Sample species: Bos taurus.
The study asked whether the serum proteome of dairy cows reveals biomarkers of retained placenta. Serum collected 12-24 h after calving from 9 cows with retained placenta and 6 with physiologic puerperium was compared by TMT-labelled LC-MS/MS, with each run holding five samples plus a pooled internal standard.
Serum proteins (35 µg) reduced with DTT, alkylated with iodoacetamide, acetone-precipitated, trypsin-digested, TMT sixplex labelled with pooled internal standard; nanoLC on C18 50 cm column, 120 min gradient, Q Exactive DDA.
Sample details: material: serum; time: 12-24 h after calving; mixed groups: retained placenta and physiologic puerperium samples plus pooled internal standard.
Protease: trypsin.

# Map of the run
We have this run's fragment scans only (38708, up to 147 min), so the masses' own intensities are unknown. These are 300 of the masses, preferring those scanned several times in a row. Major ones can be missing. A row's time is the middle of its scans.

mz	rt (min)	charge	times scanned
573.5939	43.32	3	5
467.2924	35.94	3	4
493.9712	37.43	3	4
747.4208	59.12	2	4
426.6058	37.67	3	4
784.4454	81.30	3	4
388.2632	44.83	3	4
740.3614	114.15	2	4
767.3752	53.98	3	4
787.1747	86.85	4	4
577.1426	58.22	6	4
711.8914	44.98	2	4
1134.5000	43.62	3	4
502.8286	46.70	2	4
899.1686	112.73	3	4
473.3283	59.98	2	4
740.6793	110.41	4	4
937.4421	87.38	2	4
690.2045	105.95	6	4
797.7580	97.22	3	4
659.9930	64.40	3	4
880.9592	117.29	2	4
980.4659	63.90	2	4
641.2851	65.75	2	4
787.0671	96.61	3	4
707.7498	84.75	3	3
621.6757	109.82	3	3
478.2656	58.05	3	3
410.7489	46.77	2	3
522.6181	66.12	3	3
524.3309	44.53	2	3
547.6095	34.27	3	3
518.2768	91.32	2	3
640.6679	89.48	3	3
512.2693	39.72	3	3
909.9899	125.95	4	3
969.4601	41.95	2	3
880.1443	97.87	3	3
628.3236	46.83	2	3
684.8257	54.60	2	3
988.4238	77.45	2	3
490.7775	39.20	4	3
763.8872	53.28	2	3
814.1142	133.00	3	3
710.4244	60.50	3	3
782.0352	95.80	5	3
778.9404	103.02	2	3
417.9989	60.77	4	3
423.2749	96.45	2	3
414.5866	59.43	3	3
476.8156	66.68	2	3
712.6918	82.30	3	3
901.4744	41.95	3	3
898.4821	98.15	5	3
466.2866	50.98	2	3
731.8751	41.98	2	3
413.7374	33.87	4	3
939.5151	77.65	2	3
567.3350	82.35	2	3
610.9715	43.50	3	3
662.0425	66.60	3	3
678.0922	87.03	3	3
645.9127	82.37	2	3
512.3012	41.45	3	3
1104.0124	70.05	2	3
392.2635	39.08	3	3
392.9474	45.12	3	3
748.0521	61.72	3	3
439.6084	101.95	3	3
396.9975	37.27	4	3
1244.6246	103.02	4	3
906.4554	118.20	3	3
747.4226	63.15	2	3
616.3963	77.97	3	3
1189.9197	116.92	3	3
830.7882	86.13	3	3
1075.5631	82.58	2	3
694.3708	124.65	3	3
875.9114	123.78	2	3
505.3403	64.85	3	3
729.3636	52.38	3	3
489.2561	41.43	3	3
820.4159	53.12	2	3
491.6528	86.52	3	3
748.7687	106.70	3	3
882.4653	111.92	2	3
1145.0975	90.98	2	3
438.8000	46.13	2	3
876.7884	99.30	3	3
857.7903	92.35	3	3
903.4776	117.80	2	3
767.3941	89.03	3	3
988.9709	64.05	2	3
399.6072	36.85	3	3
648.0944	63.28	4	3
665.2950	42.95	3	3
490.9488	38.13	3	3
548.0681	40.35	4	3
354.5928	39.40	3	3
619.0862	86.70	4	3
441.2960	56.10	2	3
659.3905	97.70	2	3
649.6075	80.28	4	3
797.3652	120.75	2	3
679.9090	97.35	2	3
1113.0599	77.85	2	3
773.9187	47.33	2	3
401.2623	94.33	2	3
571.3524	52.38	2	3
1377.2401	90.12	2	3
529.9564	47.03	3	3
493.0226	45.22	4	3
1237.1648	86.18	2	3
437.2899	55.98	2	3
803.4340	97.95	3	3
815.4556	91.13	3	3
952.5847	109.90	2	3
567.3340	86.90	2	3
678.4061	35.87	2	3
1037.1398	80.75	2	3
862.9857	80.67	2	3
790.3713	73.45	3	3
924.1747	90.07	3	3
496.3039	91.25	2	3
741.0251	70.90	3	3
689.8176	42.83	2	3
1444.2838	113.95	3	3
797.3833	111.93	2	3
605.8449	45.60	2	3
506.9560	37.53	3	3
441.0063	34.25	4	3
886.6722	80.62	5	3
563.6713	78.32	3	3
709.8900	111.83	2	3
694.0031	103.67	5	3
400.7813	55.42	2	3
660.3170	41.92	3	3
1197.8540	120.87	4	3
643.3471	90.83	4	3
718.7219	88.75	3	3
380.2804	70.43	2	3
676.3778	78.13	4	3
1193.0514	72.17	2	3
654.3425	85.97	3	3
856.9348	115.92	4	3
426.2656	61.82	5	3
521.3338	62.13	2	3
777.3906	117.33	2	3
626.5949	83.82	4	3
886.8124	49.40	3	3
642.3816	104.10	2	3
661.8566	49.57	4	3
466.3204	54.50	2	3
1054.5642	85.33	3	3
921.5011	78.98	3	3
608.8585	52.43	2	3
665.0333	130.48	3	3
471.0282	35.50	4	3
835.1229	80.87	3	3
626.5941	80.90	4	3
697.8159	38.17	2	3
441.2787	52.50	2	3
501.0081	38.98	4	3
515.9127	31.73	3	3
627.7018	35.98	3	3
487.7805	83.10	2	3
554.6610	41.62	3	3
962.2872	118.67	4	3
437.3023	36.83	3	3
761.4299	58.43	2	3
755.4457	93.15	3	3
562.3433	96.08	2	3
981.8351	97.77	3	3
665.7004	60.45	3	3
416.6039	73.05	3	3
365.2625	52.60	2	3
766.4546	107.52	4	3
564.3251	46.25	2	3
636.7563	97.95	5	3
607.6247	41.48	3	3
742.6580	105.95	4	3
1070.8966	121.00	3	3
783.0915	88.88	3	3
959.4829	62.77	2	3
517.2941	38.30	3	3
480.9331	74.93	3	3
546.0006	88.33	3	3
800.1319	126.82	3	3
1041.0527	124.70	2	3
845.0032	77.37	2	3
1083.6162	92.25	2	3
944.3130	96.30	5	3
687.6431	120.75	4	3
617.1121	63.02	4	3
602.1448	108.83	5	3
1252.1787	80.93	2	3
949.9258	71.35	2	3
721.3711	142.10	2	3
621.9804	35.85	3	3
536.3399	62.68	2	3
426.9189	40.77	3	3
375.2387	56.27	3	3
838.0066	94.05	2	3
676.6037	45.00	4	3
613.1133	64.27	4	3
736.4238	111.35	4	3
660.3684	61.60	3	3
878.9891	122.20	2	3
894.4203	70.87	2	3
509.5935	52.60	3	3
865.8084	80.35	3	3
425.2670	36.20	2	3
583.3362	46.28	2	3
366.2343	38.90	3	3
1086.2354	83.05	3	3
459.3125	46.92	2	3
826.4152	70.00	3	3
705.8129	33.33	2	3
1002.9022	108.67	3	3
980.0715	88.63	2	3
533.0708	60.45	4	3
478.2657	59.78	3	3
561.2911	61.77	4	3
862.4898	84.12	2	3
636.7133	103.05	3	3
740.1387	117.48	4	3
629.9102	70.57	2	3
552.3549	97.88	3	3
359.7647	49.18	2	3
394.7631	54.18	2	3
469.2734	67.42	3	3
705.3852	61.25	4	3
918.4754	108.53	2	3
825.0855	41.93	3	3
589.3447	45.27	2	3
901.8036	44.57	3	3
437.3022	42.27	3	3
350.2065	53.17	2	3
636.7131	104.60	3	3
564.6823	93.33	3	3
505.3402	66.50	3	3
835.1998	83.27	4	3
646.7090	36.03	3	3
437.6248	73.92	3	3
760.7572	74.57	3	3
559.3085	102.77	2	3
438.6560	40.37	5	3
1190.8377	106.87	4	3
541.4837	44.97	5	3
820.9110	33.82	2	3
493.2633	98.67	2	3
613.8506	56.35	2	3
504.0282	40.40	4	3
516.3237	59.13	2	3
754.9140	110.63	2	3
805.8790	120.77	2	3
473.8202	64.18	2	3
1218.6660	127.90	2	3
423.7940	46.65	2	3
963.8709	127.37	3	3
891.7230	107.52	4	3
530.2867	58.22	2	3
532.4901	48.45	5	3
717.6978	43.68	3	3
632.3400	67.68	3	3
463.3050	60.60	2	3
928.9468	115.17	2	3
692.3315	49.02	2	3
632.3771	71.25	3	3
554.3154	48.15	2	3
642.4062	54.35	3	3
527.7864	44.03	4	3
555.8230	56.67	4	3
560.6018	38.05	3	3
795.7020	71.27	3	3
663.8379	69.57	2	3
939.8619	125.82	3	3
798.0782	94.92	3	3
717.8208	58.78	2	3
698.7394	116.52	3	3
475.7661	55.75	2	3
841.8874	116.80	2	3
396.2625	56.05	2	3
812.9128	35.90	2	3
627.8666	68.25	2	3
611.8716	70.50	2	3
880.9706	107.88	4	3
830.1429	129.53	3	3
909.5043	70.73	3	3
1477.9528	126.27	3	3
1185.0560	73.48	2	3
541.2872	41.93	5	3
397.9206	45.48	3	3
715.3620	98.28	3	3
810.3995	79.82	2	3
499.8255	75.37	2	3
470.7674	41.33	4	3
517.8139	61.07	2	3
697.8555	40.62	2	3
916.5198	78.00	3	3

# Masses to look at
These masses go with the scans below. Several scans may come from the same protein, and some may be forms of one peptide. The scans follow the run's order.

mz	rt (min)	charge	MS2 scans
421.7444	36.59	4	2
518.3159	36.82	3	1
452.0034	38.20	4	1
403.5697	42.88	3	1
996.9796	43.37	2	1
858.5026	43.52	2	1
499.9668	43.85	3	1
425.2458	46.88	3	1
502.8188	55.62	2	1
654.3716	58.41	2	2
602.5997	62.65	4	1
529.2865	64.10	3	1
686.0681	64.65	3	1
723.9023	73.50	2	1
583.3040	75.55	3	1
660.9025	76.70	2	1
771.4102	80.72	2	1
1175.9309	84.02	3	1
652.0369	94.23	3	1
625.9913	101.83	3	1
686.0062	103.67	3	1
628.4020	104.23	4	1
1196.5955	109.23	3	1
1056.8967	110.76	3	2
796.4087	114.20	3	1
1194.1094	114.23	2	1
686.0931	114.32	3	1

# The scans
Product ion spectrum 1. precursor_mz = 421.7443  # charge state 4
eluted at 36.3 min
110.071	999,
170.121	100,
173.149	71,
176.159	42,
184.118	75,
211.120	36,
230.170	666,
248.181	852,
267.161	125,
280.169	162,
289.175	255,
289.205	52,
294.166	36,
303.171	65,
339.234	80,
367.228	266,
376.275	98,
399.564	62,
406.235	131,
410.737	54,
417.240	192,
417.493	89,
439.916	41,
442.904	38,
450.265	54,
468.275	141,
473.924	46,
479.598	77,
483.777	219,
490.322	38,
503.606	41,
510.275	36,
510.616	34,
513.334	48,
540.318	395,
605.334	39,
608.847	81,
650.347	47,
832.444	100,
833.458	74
Assigned peaks: y1 +K(tmt) = 376.28, y9^2+ = 608.85, y9^3+ = 406.24, y10^3+ +T = 439.92, b1 +(tmt)-H = 367.23, b1^2+ = 184.12, b2 +T = 468.28, b6^2+ = 483.78, b2-H2O = 450.27, a1 = 339.23, p-H2O^4+ = 417.24, p-NH3^4+ = 417.49, immonium H = 110.07, whole tag = 230.17
Top hit: (tmt)-HTRLDNVGEGK(tmt) 25%

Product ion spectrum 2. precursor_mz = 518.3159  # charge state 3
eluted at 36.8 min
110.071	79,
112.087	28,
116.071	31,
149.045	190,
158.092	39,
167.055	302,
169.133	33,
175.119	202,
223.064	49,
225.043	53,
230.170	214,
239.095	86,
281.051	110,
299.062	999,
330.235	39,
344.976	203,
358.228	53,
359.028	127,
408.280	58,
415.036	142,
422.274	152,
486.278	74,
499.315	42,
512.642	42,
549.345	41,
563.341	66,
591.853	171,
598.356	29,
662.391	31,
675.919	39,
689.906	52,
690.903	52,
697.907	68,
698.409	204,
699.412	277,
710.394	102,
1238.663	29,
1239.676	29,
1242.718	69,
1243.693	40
Assigned peaks: y1 +R = 175.12, y7 = 710.39, y9^2+ +QK(tmt) = 598.36, b1 +(tmt)-Q = 358.23, b3^2+ +QK(tmt) = 422.27, b5^2+ +PG = 499.32, b6^2+ +Q = 563.34, b7^2+ +G = 591.85, b9^2+ +PV = 689.91, y1-NH3 = 158.09, a1 = 330.24, p-NH3^3+ = 512.64, immonium R-NH3 = 112.09, whole tag = 230.17
Top hit: (tmt)-QQK(tmt)PGQGPVR 99%

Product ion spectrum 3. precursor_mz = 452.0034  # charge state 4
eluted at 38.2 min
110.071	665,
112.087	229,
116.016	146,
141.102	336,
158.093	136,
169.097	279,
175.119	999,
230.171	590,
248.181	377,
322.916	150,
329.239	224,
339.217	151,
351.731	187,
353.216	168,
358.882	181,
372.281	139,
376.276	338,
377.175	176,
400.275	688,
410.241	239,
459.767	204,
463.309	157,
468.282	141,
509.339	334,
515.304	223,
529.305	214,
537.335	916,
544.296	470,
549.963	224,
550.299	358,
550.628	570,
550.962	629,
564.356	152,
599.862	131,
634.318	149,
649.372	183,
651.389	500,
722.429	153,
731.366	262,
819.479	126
Assigned peaks: y1 +R = 175.12, y3 +SD = 377.18, y6 +SGI = 634.32, y7 +P = 731.37, b2^2+ +(tmt)-K(tmt)D = 351.73, b4^2+ +SE = 459.77, b5^3+ +R = 358.88, b11^3+ = 544.30, y1-NH3 = 158.09, b5-NH3^2+ = 529.31, b8-H2O^2+ = 649.37, immonium R-NH3 = 112.09, whole tag = 230.17
Top hit: (tmt)-K(tmt)DSERPSGISDR 99%

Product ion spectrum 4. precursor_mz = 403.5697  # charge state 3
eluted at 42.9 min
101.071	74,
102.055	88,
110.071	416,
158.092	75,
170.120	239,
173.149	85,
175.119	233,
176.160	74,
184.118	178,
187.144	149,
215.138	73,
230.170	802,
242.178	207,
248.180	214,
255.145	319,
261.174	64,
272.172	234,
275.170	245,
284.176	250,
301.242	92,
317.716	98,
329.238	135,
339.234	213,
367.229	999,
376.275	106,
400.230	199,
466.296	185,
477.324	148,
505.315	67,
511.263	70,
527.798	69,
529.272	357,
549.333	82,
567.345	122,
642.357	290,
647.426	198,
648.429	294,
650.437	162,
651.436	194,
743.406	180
Assigned peaks: y1 +R = 175.12, y2 +P = 272.17, y3 +Q = 400.23, y4 +E = 529.27, y5 +L = 642.36, y6 +T = 743.41, b1 +(tmt)-H = 367.23, b1^2+ = 184.12, b2 +V = 466.30, b3 +T = 567.35, b3^2+ = 284.18, y1-NH3 = 158.09, y2-NH3 = 255.15, y4-H2O = 511.26, b3-H2O = 549.33, b3-H2O^2+ = 275.17, a1 = 339.23, int TL-CO = 187.14, int TL = 215.14, immonium Q = 101.07, immonium E = 102.06, immonium H = 110.07, whole tag = 230.17
Top hit: (tmt)-HVTLEQPR 99%

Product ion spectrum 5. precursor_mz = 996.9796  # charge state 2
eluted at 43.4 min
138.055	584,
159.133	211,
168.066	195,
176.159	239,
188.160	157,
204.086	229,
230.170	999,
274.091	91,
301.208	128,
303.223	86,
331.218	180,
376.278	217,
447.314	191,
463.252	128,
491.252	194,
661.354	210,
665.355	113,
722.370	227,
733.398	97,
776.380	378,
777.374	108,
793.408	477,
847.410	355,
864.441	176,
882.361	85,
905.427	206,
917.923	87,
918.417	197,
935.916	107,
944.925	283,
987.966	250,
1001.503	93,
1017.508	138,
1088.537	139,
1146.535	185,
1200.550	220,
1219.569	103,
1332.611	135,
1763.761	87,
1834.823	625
Assigned peaks: none made
Top hit: no confident match

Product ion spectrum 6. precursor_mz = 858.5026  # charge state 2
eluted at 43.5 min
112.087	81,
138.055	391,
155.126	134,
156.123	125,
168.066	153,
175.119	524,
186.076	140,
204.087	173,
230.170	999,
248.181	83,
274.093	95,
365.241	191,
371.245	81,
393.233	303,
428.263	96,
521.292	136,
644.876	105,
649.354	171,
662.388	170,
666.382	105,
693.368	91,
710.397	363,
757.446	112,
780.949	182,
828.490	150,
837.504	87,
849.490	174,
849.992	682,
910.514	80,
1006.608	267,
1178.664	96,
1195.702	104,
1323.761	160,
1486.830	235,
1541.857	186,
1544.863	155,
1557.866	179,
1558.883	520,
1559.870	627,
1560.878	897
Against scan 2, this peptide measures about 163.06 Da heavier. Shared peaks include scan 2's y1 and y7. Shifted by that mass, divided by the ion's charge: scan 2's b1 to 521.29 (b2 here), b6^2+ to 644.88 (b7^2+ here).
Assigned peaks: y1 +R = 175.12, y3 +PV = 371.25, y4 +G = 428.26, y7 +PGQ = 710.40, y9 +QK(tmt) = 1195.70, y10 +Q = 1323.76, y10^2+ = 662.39, b1 +(tmt)-Y = 393.23, b2 +Q = 521.29, b3 +Q = 649.35, b4 +K(tmt) = 1006.61, b7^2+ +PGQ = 644.88, b10 +GPV = 1541.86, y7-NH3 = 693.37, y9-NH3 = 1178.66, a1 = 365.24, p-H2O^2+ = 849.49, p-NH3^2+ = 849.99, immonium R-NH3 = 112.09, whole tag = 230.17
Top hit: (tmt)-YQQK(tmt)PGQGPVR 99%

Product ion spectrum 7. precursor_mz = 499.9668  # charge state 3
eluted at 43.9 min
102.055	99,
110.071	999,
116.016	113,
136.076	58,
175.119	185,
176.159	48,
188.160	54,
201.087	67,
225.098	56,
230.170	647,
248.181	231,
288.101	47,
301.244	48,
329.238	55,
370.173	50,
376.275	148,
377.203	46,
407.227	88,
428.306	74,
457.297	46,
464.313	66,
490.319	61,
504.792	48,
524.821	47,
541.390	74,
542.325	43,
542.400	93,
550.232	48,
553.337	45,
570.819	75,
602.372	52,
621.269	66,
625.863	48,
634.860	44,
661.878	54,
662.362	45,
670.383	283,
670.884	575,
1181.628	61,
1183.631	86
Assigned peaks: y1 +K(tmt) = 376.28, y3 +GG = 490.32, y6^2+ +K(tmt)EE = 553.34, b4^2+ = 504.79, immonium E = 102.06, immonium Y = 136.08, whole tag = 230.17
Top hit: (tmt)-YK(tmt)EEGGK(tmt) 50%

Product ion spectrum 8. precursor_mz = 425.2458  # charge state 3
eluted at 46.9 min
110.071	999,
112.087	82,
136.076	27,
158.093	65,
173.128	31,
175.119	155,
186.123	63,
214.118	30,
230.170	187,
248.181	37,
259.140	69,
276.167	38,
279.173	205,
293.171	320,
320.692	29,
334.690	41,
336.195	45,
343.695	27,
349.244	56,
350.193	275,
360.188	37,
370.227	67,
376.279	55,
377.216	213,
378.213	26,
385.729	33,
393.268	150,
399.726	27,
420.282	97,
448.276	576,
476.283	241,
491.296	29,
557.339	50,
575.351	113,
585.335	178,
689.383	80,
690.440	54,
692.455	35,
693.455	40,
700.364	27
Assigned peaks: y1 +R = 175.12, y2 +T = 276.17, y3 +T = 377.22, y4 +V = 476.28, y5 +V = 575.35, b2 +(tmt)-FA = 448.28, b3 +H = 585.34, b3^2+ = 293.17, b4^2+ +N = 350.19, b5^2+ +V = 399.73, y1-NH3 = 158.09, y2-NH3 = 259.14, y3-NH3 = 360.19, y5-H2O^2+ = 279.17, y6-H2O^2+ = 336.20, a1 = 349.24, a2 = 420.28, a3 = 557.34, int NV-CO = 186.12, int NV = 214.12, immonium H = 110.07, immonium R-NH3 = 112.09, whole tag = 230.17
Top hit: (tmt)-FAHNVVTTR 99%

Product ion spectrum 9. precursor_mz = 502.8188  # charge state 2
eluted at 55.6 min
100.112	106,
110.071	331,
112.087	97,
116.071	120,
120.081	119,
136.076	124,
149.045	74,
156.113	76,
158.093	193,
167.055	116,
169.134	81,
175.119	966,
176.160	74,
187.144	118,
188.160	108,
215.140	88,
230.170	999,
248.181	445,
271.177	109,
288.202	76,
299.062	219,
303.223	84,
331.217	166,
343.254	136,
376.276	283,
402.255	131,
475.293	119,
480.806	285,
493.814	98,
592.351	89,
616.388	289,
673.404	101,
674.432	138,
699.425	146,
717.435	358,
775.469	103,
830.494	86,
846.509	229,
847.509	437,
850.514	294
Assigned peaks: y1 +R = 175.12, y2 +I = 288.20, b1 +(tmt)-T = 331.22, b2 +A = 402.26, b4 +TL = 616.39, b5 +T = 717.44, y1-NH3 = 158.09, y2-NH3 = 271.18, b5-H2O = 699.43, a1 = 303.22, p-H2O^2+ = 493.81, immonium R-NH3 = 112.09, whole tag = 230.17
Top hit: (tmt)-TATLTIR 98%

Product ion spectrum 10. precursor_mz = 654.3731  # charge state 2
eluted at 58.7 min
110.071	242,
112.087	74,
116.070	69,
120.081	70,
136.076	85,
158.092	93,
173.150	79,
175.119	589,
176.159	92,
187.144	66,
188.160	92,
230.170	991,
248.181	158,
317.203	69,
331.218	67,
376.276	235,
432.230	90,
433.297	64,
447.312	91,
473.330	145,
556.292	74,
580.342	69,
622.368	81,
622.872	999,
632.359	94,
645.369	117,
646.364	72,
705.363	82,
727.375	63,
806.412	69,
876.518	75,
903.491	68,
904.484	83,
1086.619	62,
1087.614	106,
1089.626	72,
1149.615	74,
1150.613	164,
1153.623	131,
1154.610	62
Assigned peaks: y1 +R = 175.12, y8 = 876.52, b1 +(tmt)-S = 317.20, b2 +D = 432.23, b5 +TTA = 705.36, b6 +T = 806.41, y1-NH3 = 158.09, p-H2O^2+ = 645.37, immonium R-NH3 = 112.09, whole tag = 230.17
Top hit: (tmt)-SDTTATLTIR 99%

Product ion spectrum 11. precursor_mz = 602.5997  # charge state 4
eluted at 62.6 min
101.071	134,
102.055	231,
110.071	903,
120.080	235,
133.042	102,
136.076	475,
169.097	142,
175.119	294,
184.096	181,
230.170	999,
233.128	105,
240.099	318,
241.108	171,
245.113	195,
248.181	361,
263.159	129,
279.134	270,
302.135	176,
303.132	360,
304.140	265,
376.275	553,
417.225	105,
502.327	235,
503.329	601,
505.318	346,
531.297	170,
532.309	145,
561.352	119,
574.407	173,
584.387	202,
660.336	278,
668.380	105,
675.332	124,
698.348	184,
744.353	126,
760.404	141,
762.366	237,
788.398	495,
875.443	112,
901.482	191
Assigned peaks: none made
Top hit: unknown

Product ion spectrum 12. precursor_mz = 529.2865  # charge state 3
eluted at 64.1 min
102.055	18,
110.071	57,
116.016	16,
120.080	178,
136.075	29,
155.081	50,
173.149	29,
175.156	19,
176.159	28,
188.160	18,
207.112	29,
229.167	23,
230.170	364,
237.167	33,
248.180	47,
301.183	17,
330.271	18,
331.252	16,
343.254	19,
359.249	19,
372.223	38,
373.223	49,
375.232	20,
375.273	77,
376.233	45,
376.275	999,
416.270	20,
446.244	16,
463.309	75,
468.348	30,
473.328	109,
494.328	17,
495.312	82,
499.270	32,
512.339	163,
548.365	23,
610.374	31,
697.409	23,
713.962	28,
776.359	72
Assigned peaks: y1 +K(tmt) = 376.28, y2 +S = 463.31, y3 +F = 610.37, y4 +S = 697.41, b2 +(tmt)-SE = 446.24, b5 +QSD = 776.36, y1-NH3 = 359.25, immonium E = 102.06, immonium F = 120.08, whole tag = 230.17
Top hit: (tmt)-SEQSDLSFSK(tmt) 99%

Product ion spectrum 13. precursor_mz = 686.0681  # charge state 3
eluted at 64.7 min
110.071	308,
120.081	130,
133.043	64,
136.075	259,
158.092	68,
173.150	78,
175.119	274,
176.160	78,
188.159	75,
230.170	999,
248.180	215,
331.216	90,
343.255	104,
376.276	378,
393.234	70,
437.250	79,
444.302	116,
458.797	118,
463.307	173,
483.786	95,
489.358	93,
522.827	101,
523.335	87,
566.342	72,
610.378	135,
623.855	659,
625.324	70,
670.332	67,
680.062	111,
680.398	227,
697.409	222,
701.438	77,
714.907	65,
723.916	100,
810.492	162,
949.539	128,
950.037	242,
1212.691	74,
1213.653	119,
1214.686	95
Compared with scan 12, the neutral mass is about 470.34 Da heavier. The peaks in common include that scan's y1, y2, y3 and y4.
Assigned peaks: y1 +K(tmt) = 376.28, y2 +S = 463.31, y3 +F = 610.38, y4 +S = 697.41, y5 +L = 810.49, b1 +(tmt)-I = 343.26, b4^2+ +K(tmt)SE = 458.80, b5^2+ +Q = 522.83, b6^2+ +S = 566.34, b7^2+ +D = 623.86, b8^2+ +L = 680.40, b9^2+ +S = 723.92, y10-NH3^2+ = 670.33, b9-H2O^2+ = 714.91, p-H2O^3+ = 680.06, immonium F = 120.08, whole tag = 230.17
Top hit: (tmt)-IK(tmt)SEQSDLSFSK(tmt) 99%

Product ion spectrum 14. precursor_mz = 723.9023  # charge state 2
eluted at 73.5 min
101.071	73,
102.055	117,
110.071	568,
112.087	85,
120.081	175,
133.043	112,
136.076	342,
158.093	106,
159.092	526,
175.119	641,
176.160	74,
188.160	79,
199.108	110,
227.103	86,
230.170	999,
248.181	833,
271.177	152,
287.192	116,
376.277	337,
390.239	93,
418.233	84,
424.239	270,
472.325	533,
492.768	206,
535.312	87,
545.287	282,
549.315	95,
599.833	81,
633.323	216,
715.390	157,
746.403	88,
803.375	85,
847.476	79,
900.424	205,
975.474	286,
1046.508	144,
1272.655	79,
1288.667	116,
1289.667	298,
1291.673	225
Assigned peaks: y1 +R = 175.12, y4 +ALL = 472.33, b1 +(tmt)-G = 287.19, b2 +M = 418.23, b4 +TN = 633.32, b5 +I = 746.40, b7 +ND = 975.47, b8 +A = 1046.51, y1-NH3 = 158.09, y2-NH3 = 271.18, a2 = 390.24, p-NH3^2+ = 715.39, immonium R-NH3 = 112.09, whole tag = 230.17
Top hit: (tmt)-GMTNINDALLR 99%

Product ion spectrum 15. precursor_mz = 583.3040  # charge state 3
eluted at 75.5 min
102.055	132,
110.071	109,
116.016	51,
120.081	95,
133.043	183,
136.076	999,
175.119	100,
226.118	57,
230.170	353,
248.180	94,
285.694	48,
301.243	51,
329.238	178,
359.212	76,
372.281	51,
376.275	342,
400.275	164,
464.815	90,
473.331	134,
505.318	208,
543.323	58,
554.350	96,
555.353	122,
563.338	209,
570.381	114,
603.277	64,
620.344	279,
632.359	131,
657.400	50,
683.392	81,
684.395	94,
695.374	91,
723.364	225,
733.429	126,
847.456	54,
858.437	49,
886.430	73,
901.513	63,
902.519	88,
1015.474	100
Assigned peaks: y1 +K(tmt) = 376.28, y2 +E = 505.32, y3 +D = 620.34, y4 +L = 733.43, b2 +(tmt)-GL = 400.28, b3 +Y = 563.34, b4 +C(cam) = 723.36, b5 +Y = 886.43, b6 +E = 1015.47, a2 = 372.28, a4 = 695.37, a5 = 858.44, immonium E = 102.06, immonium C(cam) = 133.04, immonium Y = 136.08, whole tag = 230.17
Top hit: (tmt)-GLYC(cam)YELDEK(tmt) 99%

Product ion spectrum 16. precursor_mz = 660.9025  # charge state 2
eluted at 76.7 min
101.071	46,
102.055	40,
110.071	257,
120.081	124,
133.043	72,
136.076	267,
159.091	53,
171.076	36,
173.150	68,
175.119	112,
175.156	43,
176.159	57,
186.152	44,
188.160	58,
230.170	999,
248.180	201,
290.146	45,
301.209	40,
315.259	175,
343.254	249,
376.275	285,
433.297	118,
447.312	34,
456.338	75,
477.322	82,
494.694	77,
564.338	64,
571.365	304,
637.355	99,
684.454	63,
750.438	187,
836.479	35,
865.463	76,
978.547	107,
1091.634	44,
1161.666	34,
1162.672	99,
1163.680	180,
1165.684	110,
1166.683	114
Assigned peaks: y1 +K(tmt) = 376.28, y3 +NM(ox) = 637.36, y4 +L = 750.44, y5 +D = 865.46, y6 +L = 978.55, b1 +(tmt)-L = 343.25, b2 +L = 456.34, b3 +D = 571.37, b4 +L = 684.45, a1 = 315.26, whole tag = 230.17
Top hit: (tmt)-LLDLNM(ox)K(tmt) 99%

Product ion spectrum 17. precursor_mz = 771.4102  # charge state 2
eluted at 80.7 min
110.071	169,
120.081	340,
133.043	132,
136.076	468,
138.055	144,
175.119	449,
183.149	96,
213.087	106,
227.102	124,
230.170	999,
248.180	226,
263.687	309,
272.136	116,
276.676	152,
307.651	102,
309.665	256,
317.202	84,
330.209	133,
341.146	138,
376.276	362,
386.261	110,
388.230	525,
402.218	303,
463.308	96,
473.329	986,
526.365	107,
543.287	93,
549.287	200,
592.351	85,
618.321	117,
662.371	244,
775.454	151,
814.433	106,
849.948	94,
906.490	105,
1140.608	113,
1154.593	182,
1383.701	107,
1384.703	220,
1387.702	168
Assigned peaks: y1 +R = 175.12, y3 +VN = 388.23, y9 = 1140.61, b2 +(tmt)-GD = 402.22, b3 +F = 549.29, b4 +I = 662.37, b5 +I = 775.45, b8 +TYD = 1154.59, y2-NH3 = 272.14, immonium F = 120.08, immonium Y = 136.08, whole tag = 230.17
Top hit: (tmt)-GDFIITYDVNR 99%

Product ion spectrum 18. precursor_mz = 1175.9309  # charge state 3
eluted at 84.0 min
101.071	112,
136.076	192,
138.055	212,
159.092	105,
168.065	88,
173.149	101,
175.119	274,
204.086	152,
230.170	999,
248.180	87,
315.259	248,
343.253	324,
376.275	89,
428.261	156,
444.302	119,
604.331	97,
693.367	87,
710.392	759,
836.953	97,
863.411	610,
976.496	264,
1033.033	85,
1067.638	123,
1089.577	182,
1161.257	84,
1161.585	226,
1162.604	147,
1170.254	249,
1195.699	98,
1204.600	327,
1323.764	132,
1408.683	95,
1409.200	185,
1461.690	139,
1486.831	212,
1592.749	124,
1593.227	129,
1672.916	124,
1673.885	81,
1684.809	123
Against scan 6, the neutral mass is about 1809.78 Da heavier. The peaks in common include that scan's y1, y4, y7, y9 and y10.
Assigned peaks: y1 +R = 175.12, y4 +GPV = 428.26, y7 +PGQ = 710.39, y8 +K(tmt) = 1067.64, y9 +Q = 1195.70, y10 +Q = 1323.76, y11 +Y = 1486.83, y12 +W = 1672.92, y12^2+ = 836.95, y15^2+ +YTQ = 1033.03, y17^2+ +EQ = 1161.59, b1 +(tmt)-I = 343.25, b2 +T = 444.30, b3 +C(cam) = 604.33, b6 +SGD = 863.41, b7 +L = 976.50, b8 +L = 1089.58, b9 +D = 1204.60, b11 +EQ = 1461.69, b19^2+ = 1408.68, y7-NH3 = 693.37, y22-H2O^2+ = 1409.20, a1 = 315.26, p-NH3^3+ = 1170.25, immonium Q = 101.07, immonium Y = 136.08, immonium W = 159.09, whole tag = 230.17
Top hit: (tmt)-ITC(cam)SGDLLDEQYTQWYQQK(tmt)PGQGPVR 99%

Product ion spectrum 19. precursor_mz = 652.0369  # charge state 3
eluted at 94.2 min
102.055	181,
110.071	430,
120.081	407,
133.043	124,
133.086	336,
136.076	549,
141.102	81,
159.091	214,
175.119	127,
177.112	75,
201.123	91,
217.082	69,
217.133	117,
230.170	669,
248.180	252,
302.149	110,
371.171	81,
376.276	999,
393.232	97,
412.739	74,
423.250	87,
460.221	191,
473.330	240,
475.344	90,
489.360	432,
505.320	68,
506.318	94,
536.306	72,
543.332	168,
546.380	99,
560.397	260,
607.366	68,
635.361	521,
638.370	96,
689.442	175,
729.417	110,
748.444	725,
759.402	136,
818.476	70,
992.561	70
Assigned peaks: y1 +K(tmt) = 376.28, y2 +L = 489.36, y3 +A = 560.40, y4 +E = 689.44, y5 +E = 818.48, b1 +(tmt)-Y = 393.23, b2 +I = 506.32, b3 +E = 635.36, b4 +L = 748.44, b6 +PF = 992.56, a3 = 607.37, int SE = 217.08, int PFG = 302.15, immonium E = 102.06, immonium F = 120.08, immonium Y = 136.08, whole tag = 230.17
Top hit: (tmt)-YIELPFGSEEALK(tmt) 99%

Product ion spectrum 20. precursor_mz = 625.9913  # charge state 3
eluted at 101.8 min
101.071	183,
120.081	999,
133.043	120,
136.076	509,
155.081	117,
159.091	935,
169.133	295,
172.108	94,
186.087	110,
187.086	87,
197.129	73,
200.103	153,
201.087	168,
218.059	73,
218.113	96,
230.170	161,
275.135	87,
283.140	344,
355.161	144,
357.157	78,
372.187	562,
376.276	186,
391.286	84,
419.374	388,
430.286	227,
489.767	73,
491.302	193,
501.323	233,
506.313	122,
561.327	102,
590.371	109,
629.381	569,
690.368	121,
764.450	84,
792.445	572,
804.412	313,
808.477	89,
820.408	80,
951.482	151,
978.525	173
Assigned peaks: y2 +QA = 218.11, y3 +G = 275.14, y4 +P = 372.19, b2 +(tmt)-SI = 430.29, b3 +A = 501.32, b4 +Q = 629.38, b5 +Y = 792.45, b6 +W = 978.53, y2-H2O = 200.10, y2-NH3 = 201.09, y4-NH3 = 355.16, a5 = 764.45, int PG = 155.08, int PV-CO = 169.13, int GQ = 186.09, int PV = 197.13, int GC(cam) = 218.06, int PGQ = 283.14, int C(cam)PV = 357.16, immonium Q = 101.07, immonium C(cam) = 133.04, immonium Y = 136.08, immonium W = 159.09, whole tag = 230.17
Top hit: (tmt)-SIAQYWLGC(cam)PVPGQA 99%

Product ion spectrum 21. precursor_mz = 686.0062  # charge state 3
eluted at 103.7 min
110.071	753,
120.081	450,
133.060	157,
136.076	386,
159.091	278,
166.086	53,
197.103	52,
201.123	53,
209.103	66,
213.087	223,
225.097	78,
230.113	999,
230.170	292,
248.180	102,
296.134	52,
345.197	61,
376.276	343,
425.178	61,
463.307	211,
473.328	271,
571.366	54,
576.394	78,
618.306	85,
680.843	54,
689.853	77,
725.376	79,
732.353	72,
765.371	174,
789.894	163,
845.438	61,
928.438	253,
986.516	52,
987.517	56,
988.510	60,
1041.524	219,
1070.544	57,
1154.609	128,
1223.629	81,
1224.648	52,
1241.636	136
Assigned peaks: y1 +N = 133.06, y2 +P = 230.11, b1 +(tmt)-D = 345.20, b3 +WS = 618.31, b4 +F = 765.37, b5 +Y = 928.44, b6 +L = 1041.52, b7 +L = 1154.61, b8 +S = 1241.64, b9^2+ +H = 689.85, b10^2+ +A = 725.38, b11^2+ +E = 789.89, y2-NH3 = 213.09, b8-H2O = 1223.63, b9-H2O^2+ = 680.84, int SH-CO = 197.10, int LS = 201.12, int HA = 209.10, int SH = 225.10, int SHA = 296.13, int SHAE = 425.18, immonium H = 110.07, immonium F = 120.08, immonium Y = 136.08, immonium W = 159.09, whole tag = 230.17
Top hit: (tmt)-DWSFYLLSHAEFTPN 99%

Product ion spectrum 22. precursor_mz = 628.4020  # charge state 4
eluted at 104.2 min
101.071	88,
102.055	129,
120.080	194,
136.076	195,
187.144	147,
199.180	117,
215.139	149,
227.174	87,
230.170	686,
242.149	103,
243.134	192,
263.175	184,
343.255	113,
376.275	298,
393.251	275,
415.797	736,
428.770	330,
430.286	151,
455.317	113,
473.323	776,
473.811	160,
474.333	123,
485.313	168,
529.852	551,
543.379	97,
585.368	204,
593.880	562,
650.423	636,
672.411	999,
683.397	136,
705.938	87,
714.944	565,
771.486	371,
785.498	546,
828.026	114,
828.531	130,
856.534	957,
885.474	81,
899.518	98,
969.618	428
Assigned peaks: y1 +K(tmt) = 376.28, y2 +P = 473.32, y3^2+ +K(tmt) = 415.80, y5^2+ +ID = 529.85, y6^2+ +Q = 593.88, y7^2+ +L = 650.42, y8^2+ +E = 714.94, y9^2+ +L = 771.49, y10^2+ +L = 828.03, b1 +(tmt)-L = 343.26, b2 +S = 430.29, b4 +LE = 672.41, b5 +I = 785.50, b6 +A = 856.53, b7 +L = 969.62, y2-H2O = 455.32, y6-NH3^2+ = 585.37, y8-H2O^2+ = 705.94, int LL-CO = 199.18, int LE-CO = 215.14, int LL = 227.17, int LQ = 242.15, int LE = 243.13, immonium Q = 101.07, immonium E = 102.06, whole tag = 230.17, y10^2+ 13C = 828.53
Top hit: (tmt)-LSLEIALLELQIDK(tmt)PK(tmt) 99%

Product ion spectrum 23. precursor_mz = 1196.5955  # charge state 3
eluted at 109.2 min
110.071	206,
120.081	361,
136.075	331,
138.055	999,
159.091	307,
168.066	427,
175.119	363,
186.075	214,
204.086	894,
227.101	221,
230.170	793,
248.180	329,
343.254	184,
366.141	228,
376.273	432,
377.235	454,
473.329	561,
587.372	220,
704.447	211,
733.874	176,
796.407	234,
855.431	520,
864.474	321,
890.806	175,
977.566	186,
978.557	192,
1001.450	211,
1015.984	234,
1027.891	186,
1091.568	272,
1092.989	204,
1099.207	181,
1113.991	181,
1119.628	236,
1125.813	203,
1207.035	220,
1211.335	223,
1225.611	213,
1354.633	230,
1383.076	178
Assigned peaks: y1 +R = 175.12, y7 = 796.41, y11 = 1225.61, y12 +E = 1354.63, b1 +(tmt)-F = 377.24, b3 +PL = 587.37, b5 +YN = 864.47, b6 +L = 977.57, immonium H = 110.07, immonium F = 120.08, immonium Y = 136.08, whole tag = 230.17
Top hit: (tmt)-FPLYNLGFGNNLN(deam)YNFLENMALENHGLAR via the M+2 peak 30% or (tmt)-FPLYNLGFGNNLNYN(deam)FLENMALENHGLAR via the M+2 peak 30% or (tmt)-FPLYNLGFGN(deam)NLNYNFLENMALENHGLAR via the M+2 peak 10% or (tmt)-FPLYNLGFGNNLNYNFLENMALENHGLAR via the M+3 peak 5%
A deamidated peptide is hard to tell from a heavier isotope of the unmodified one.

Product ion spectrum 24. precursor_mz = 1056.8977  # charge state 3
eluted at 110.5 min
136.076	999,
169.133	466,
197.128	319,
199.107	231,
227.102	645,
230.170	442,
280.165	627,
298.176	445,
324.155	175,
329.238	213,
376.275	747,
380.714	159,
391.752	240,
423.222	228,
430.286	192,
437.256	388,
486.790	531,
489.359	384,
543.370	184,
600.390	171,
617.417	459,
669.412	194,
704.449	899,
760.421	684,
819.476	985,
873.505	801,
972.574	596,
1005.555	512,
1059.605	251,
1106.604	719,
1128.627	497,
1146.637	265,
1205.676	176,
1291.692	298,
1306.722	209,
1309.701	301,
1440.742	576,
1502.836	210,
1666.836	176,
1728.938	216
Assigned peaks: none made
Top hit: unknown

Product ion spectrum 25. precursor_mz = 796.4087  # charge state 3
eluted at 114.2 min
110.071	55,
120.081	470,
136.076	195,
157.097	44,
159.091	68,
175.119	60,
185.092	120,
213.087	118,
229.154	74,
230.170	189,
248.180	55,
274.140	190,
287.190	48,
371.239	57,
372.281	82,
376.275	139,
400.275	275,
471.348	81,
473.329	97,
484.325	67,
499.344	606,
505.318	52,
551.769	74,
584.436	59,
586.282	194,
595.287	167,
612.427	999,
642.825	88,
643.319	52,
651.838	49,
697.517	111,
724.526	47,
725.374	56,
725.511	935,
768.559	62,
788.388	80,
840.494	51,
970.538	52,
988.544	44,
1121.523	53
Assigned peaks: y3 +PSA = 274.14, b8^2+ = 551.77, b9^2+ +S = 595.29, b10^2+ +I = 651.84, b11^2+ +F = 725.37, b9-H2O^2+ = 586.28, b10-H2O^2+ = 642.83, b13-H2O^2+ = 788.39, immonium H = 110.07, immonium F = 120.08, immonium Y = 136.08, whole tag = 230.17
Top hit: (tmt)-IYHGSEADSIFSGFLIFPSA 90%

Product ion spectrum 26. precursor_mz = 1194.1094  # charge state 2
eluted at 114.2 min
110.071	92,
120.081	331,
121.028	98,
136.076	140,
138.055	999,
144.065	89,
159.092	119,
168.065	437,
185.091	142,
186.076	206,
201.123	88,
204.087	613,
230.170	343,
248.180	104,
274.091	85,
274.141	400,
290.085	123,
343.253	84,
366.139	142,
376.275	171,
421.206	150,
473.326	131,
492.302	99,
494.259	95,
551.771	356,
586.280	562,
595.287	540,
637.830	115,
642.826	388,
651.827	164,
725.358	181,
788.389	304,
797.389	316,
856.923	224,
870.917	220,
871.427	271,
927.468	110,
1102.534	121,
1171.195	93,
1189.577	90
The same neutral mass as scan 25, at another charge and at about the same time. Shared peaks include scan 25's b10^2+, b11^2+ and y3.
Assigned peaks: y3 +PSA = 274.14, y4 +F = 421.21, b1 +(tmt)-I = 343.25, b8 = 1102.53, b9 +S = 1189.58, b10^2+ +I = 651.83, b11^2+ +F = 725.36, b13^2+ +SG = 797.39, b14^2+ +F = 870.92, b15^2+ +L = 927.47, b10-H2O^2+ = 642.83, b13-H2O^2+ = 788.39, immonium H = 110.07, immonium F = 120.08, immonium Y = 136.08, whole tag = 230.17
Top hit: (tmt)-IYHGSEADSIFSGFLIFPSA 99%

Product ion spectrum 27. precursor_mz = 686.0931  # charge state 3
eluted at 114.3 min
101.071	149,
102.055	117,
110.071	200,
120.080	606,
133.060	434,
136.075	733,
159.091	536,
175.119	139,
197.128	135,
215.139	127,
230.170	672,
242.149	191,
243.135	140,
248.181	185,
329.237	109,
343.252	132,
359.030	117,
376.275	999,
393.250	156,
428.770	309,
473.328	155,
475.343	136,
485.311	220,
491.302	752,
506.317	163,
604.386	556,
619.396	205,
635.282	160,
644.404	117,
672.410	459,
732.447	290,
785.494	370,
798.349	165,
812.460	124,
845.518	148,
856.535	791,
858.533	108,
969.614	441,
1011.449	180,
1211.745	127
Relative to scan 22, this peptide measures about 454.32 Da lighter. Shared peaks include that scan's b1, b4, b5, b6, b7 and y1.
Assigned peaks: y1 +K(tmt) = 376.28, y2 +D = 491.30, y3 +I = 604.39, y4 +Q = 732.45, y5 +L = 845.52, b1 +(tmt)-L = 343.25, b4 +SLE = 672.41, b5 +I = 785.49, b6 +A = 856.54, b7 +L = 969.61, b9 +LE = 1211.75, int LE-CO = 215.14, int LQ = 242.15, int LE = 243.14, immonium Q = 101.07, immonium E = 102.06, whole tag = 230.17
Top hit: (tmt)-LSLEIALLELQIDK(tmt) 99%

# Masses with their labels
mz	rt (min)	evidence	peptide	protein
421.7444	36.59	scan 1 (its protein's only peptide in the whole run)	(tmt)-HTRLDNVGEGK(tmt) (only a guess)	TIMD4, if the peptide is right (rests on one peptide)
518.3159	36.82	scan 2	(tmt)-QQK(tmt)PGQGPVR	Ig-like domain-containing protein (A0AAA9SGJ8)
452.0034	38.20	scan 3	(tmt)-K(tmt)DSERPSGISDR	Ig-like domain-containing protein (A0AAA9SGJ8)
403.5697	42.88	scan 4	(tmt)-HVTLEQPR	B2M
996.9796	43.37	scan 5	unknown	-
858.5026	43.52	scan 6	(tmt)-YQQK(tmt)PGQGPVR	Ig-like domain-containing protein (A0AAA9SGJ8)
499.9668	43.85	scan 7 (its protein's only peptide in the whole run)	(tmt)-YK(tmt)EEGGK(tmt) (only a guess)	CTSC, if the peptide is right (rests on one peptide)
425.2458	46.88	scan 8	(tmt)-FAHNVVTTR	ITIH3
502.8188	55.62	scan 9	(tmt)-TATLTIR	Ig-like domain-containing protein (A0ABI0P7L9)
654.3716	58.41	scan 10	(tmt)-SDTTATLTIR	Ig-like domain-containing protein (A0ABI0P7L9)
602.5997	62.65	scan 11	unknown	-
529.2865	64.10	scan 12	(tmt)-SEQSDLSFSK(tmt)	B2M
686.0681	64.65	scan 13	(tmt)-IK(tmt)SEQSDLSFSK(tmt)	B2M
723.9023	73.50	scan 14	(tmt)-GMTNINDALLR	ITIH3
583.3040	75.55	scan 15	(tmt)-GLYC(cam)YELDEK(tmt)	VTN
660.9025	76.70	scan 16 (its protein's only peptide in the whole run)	(tmt)-LLDLNM(ox)K(tmt)	INTS6 (rests on one peptide)
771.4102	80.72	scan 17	(tmt)-GDFIITYDVNR	ITIH3
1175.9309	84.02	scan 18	(tmt)-ITC(cam)SGDLLDEQYTQWYQQK(tmt)PGQGPVR	Ig-like domain-containing protein (A0AAA9SGJ8)
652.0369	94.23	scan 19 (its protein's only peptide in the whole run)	(tmt)-YIELPFGSEEALK(tmt)	CTSS (rests on one peptide)
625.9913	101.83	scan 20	(tmt)-SIAQYWLGC(cam)PVPGQA	VTN
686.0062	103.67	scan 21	(tmt)-DWSFYLLSHAEFTPN	B2M
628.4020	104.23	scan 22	(tmt)-LSLEIALLELQIDK(tmt)PK(tmt)	C4b-binding protein alpha-like (Q1RMN9)
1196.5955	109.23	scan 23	(tmt)-FPLYNLGFGNNLN(deam)YNFLENMALENHGLAR via the M+2 peak (only a guess)	ITIH3, if the peptide is right
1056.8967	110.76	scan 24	unknown	-
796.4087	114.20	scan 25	(tmt)-IYHGSEADSIFSGFLIFPSA	C1QA
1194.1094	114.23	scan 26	(tmt)-IYHGSEADSIFSGFLIFPSA	C1QA
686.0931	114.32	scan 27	(tmt)-LSLEIALLELQIDK(tmt)	C4b-binding protein alpha-like (Q1RMN9)

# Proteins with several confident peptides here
- Scans 2, 3, 6 and 18: 4 peptides of Ig-like domain-containing protein (A0AAA9SGJ8). These scans cover residues 20-45 and 49-60 of its 103 residues.
- Scans 4, 12, 13 and 21: 4 peptides of Beta-2-microglobulin (B2M, P01888). These scans cover residues 66-92 and 103-110 of its 118 residues.
- Scans 8, 14 and 17: 3 peptides of Inter-alpha-trypsin inhibitor heavy chain H3 (ITIH3, P56652). These scans cover residues 58-66, 246-256 and 358-368 of its 891 residues. Scan 23 may belong here too.
- Scans 9 and 10: 2 peptides of Ig-like domain-containing protein (A0ABI0P7L9). These scans cover residues 66-75 of its 108 residues.
- Scans 15 and 20: 2 peptides of Vitronectin (VTN, Q3ZBS7). These scans cover residues 173-182 and 462-476 of its 476 residues.
- Scans 22 and 27: 2 peptides of C4b-binding protein alpha-like (LOC510860, Q1RMN9). These scans cover residues 178-193 of its 196 residues.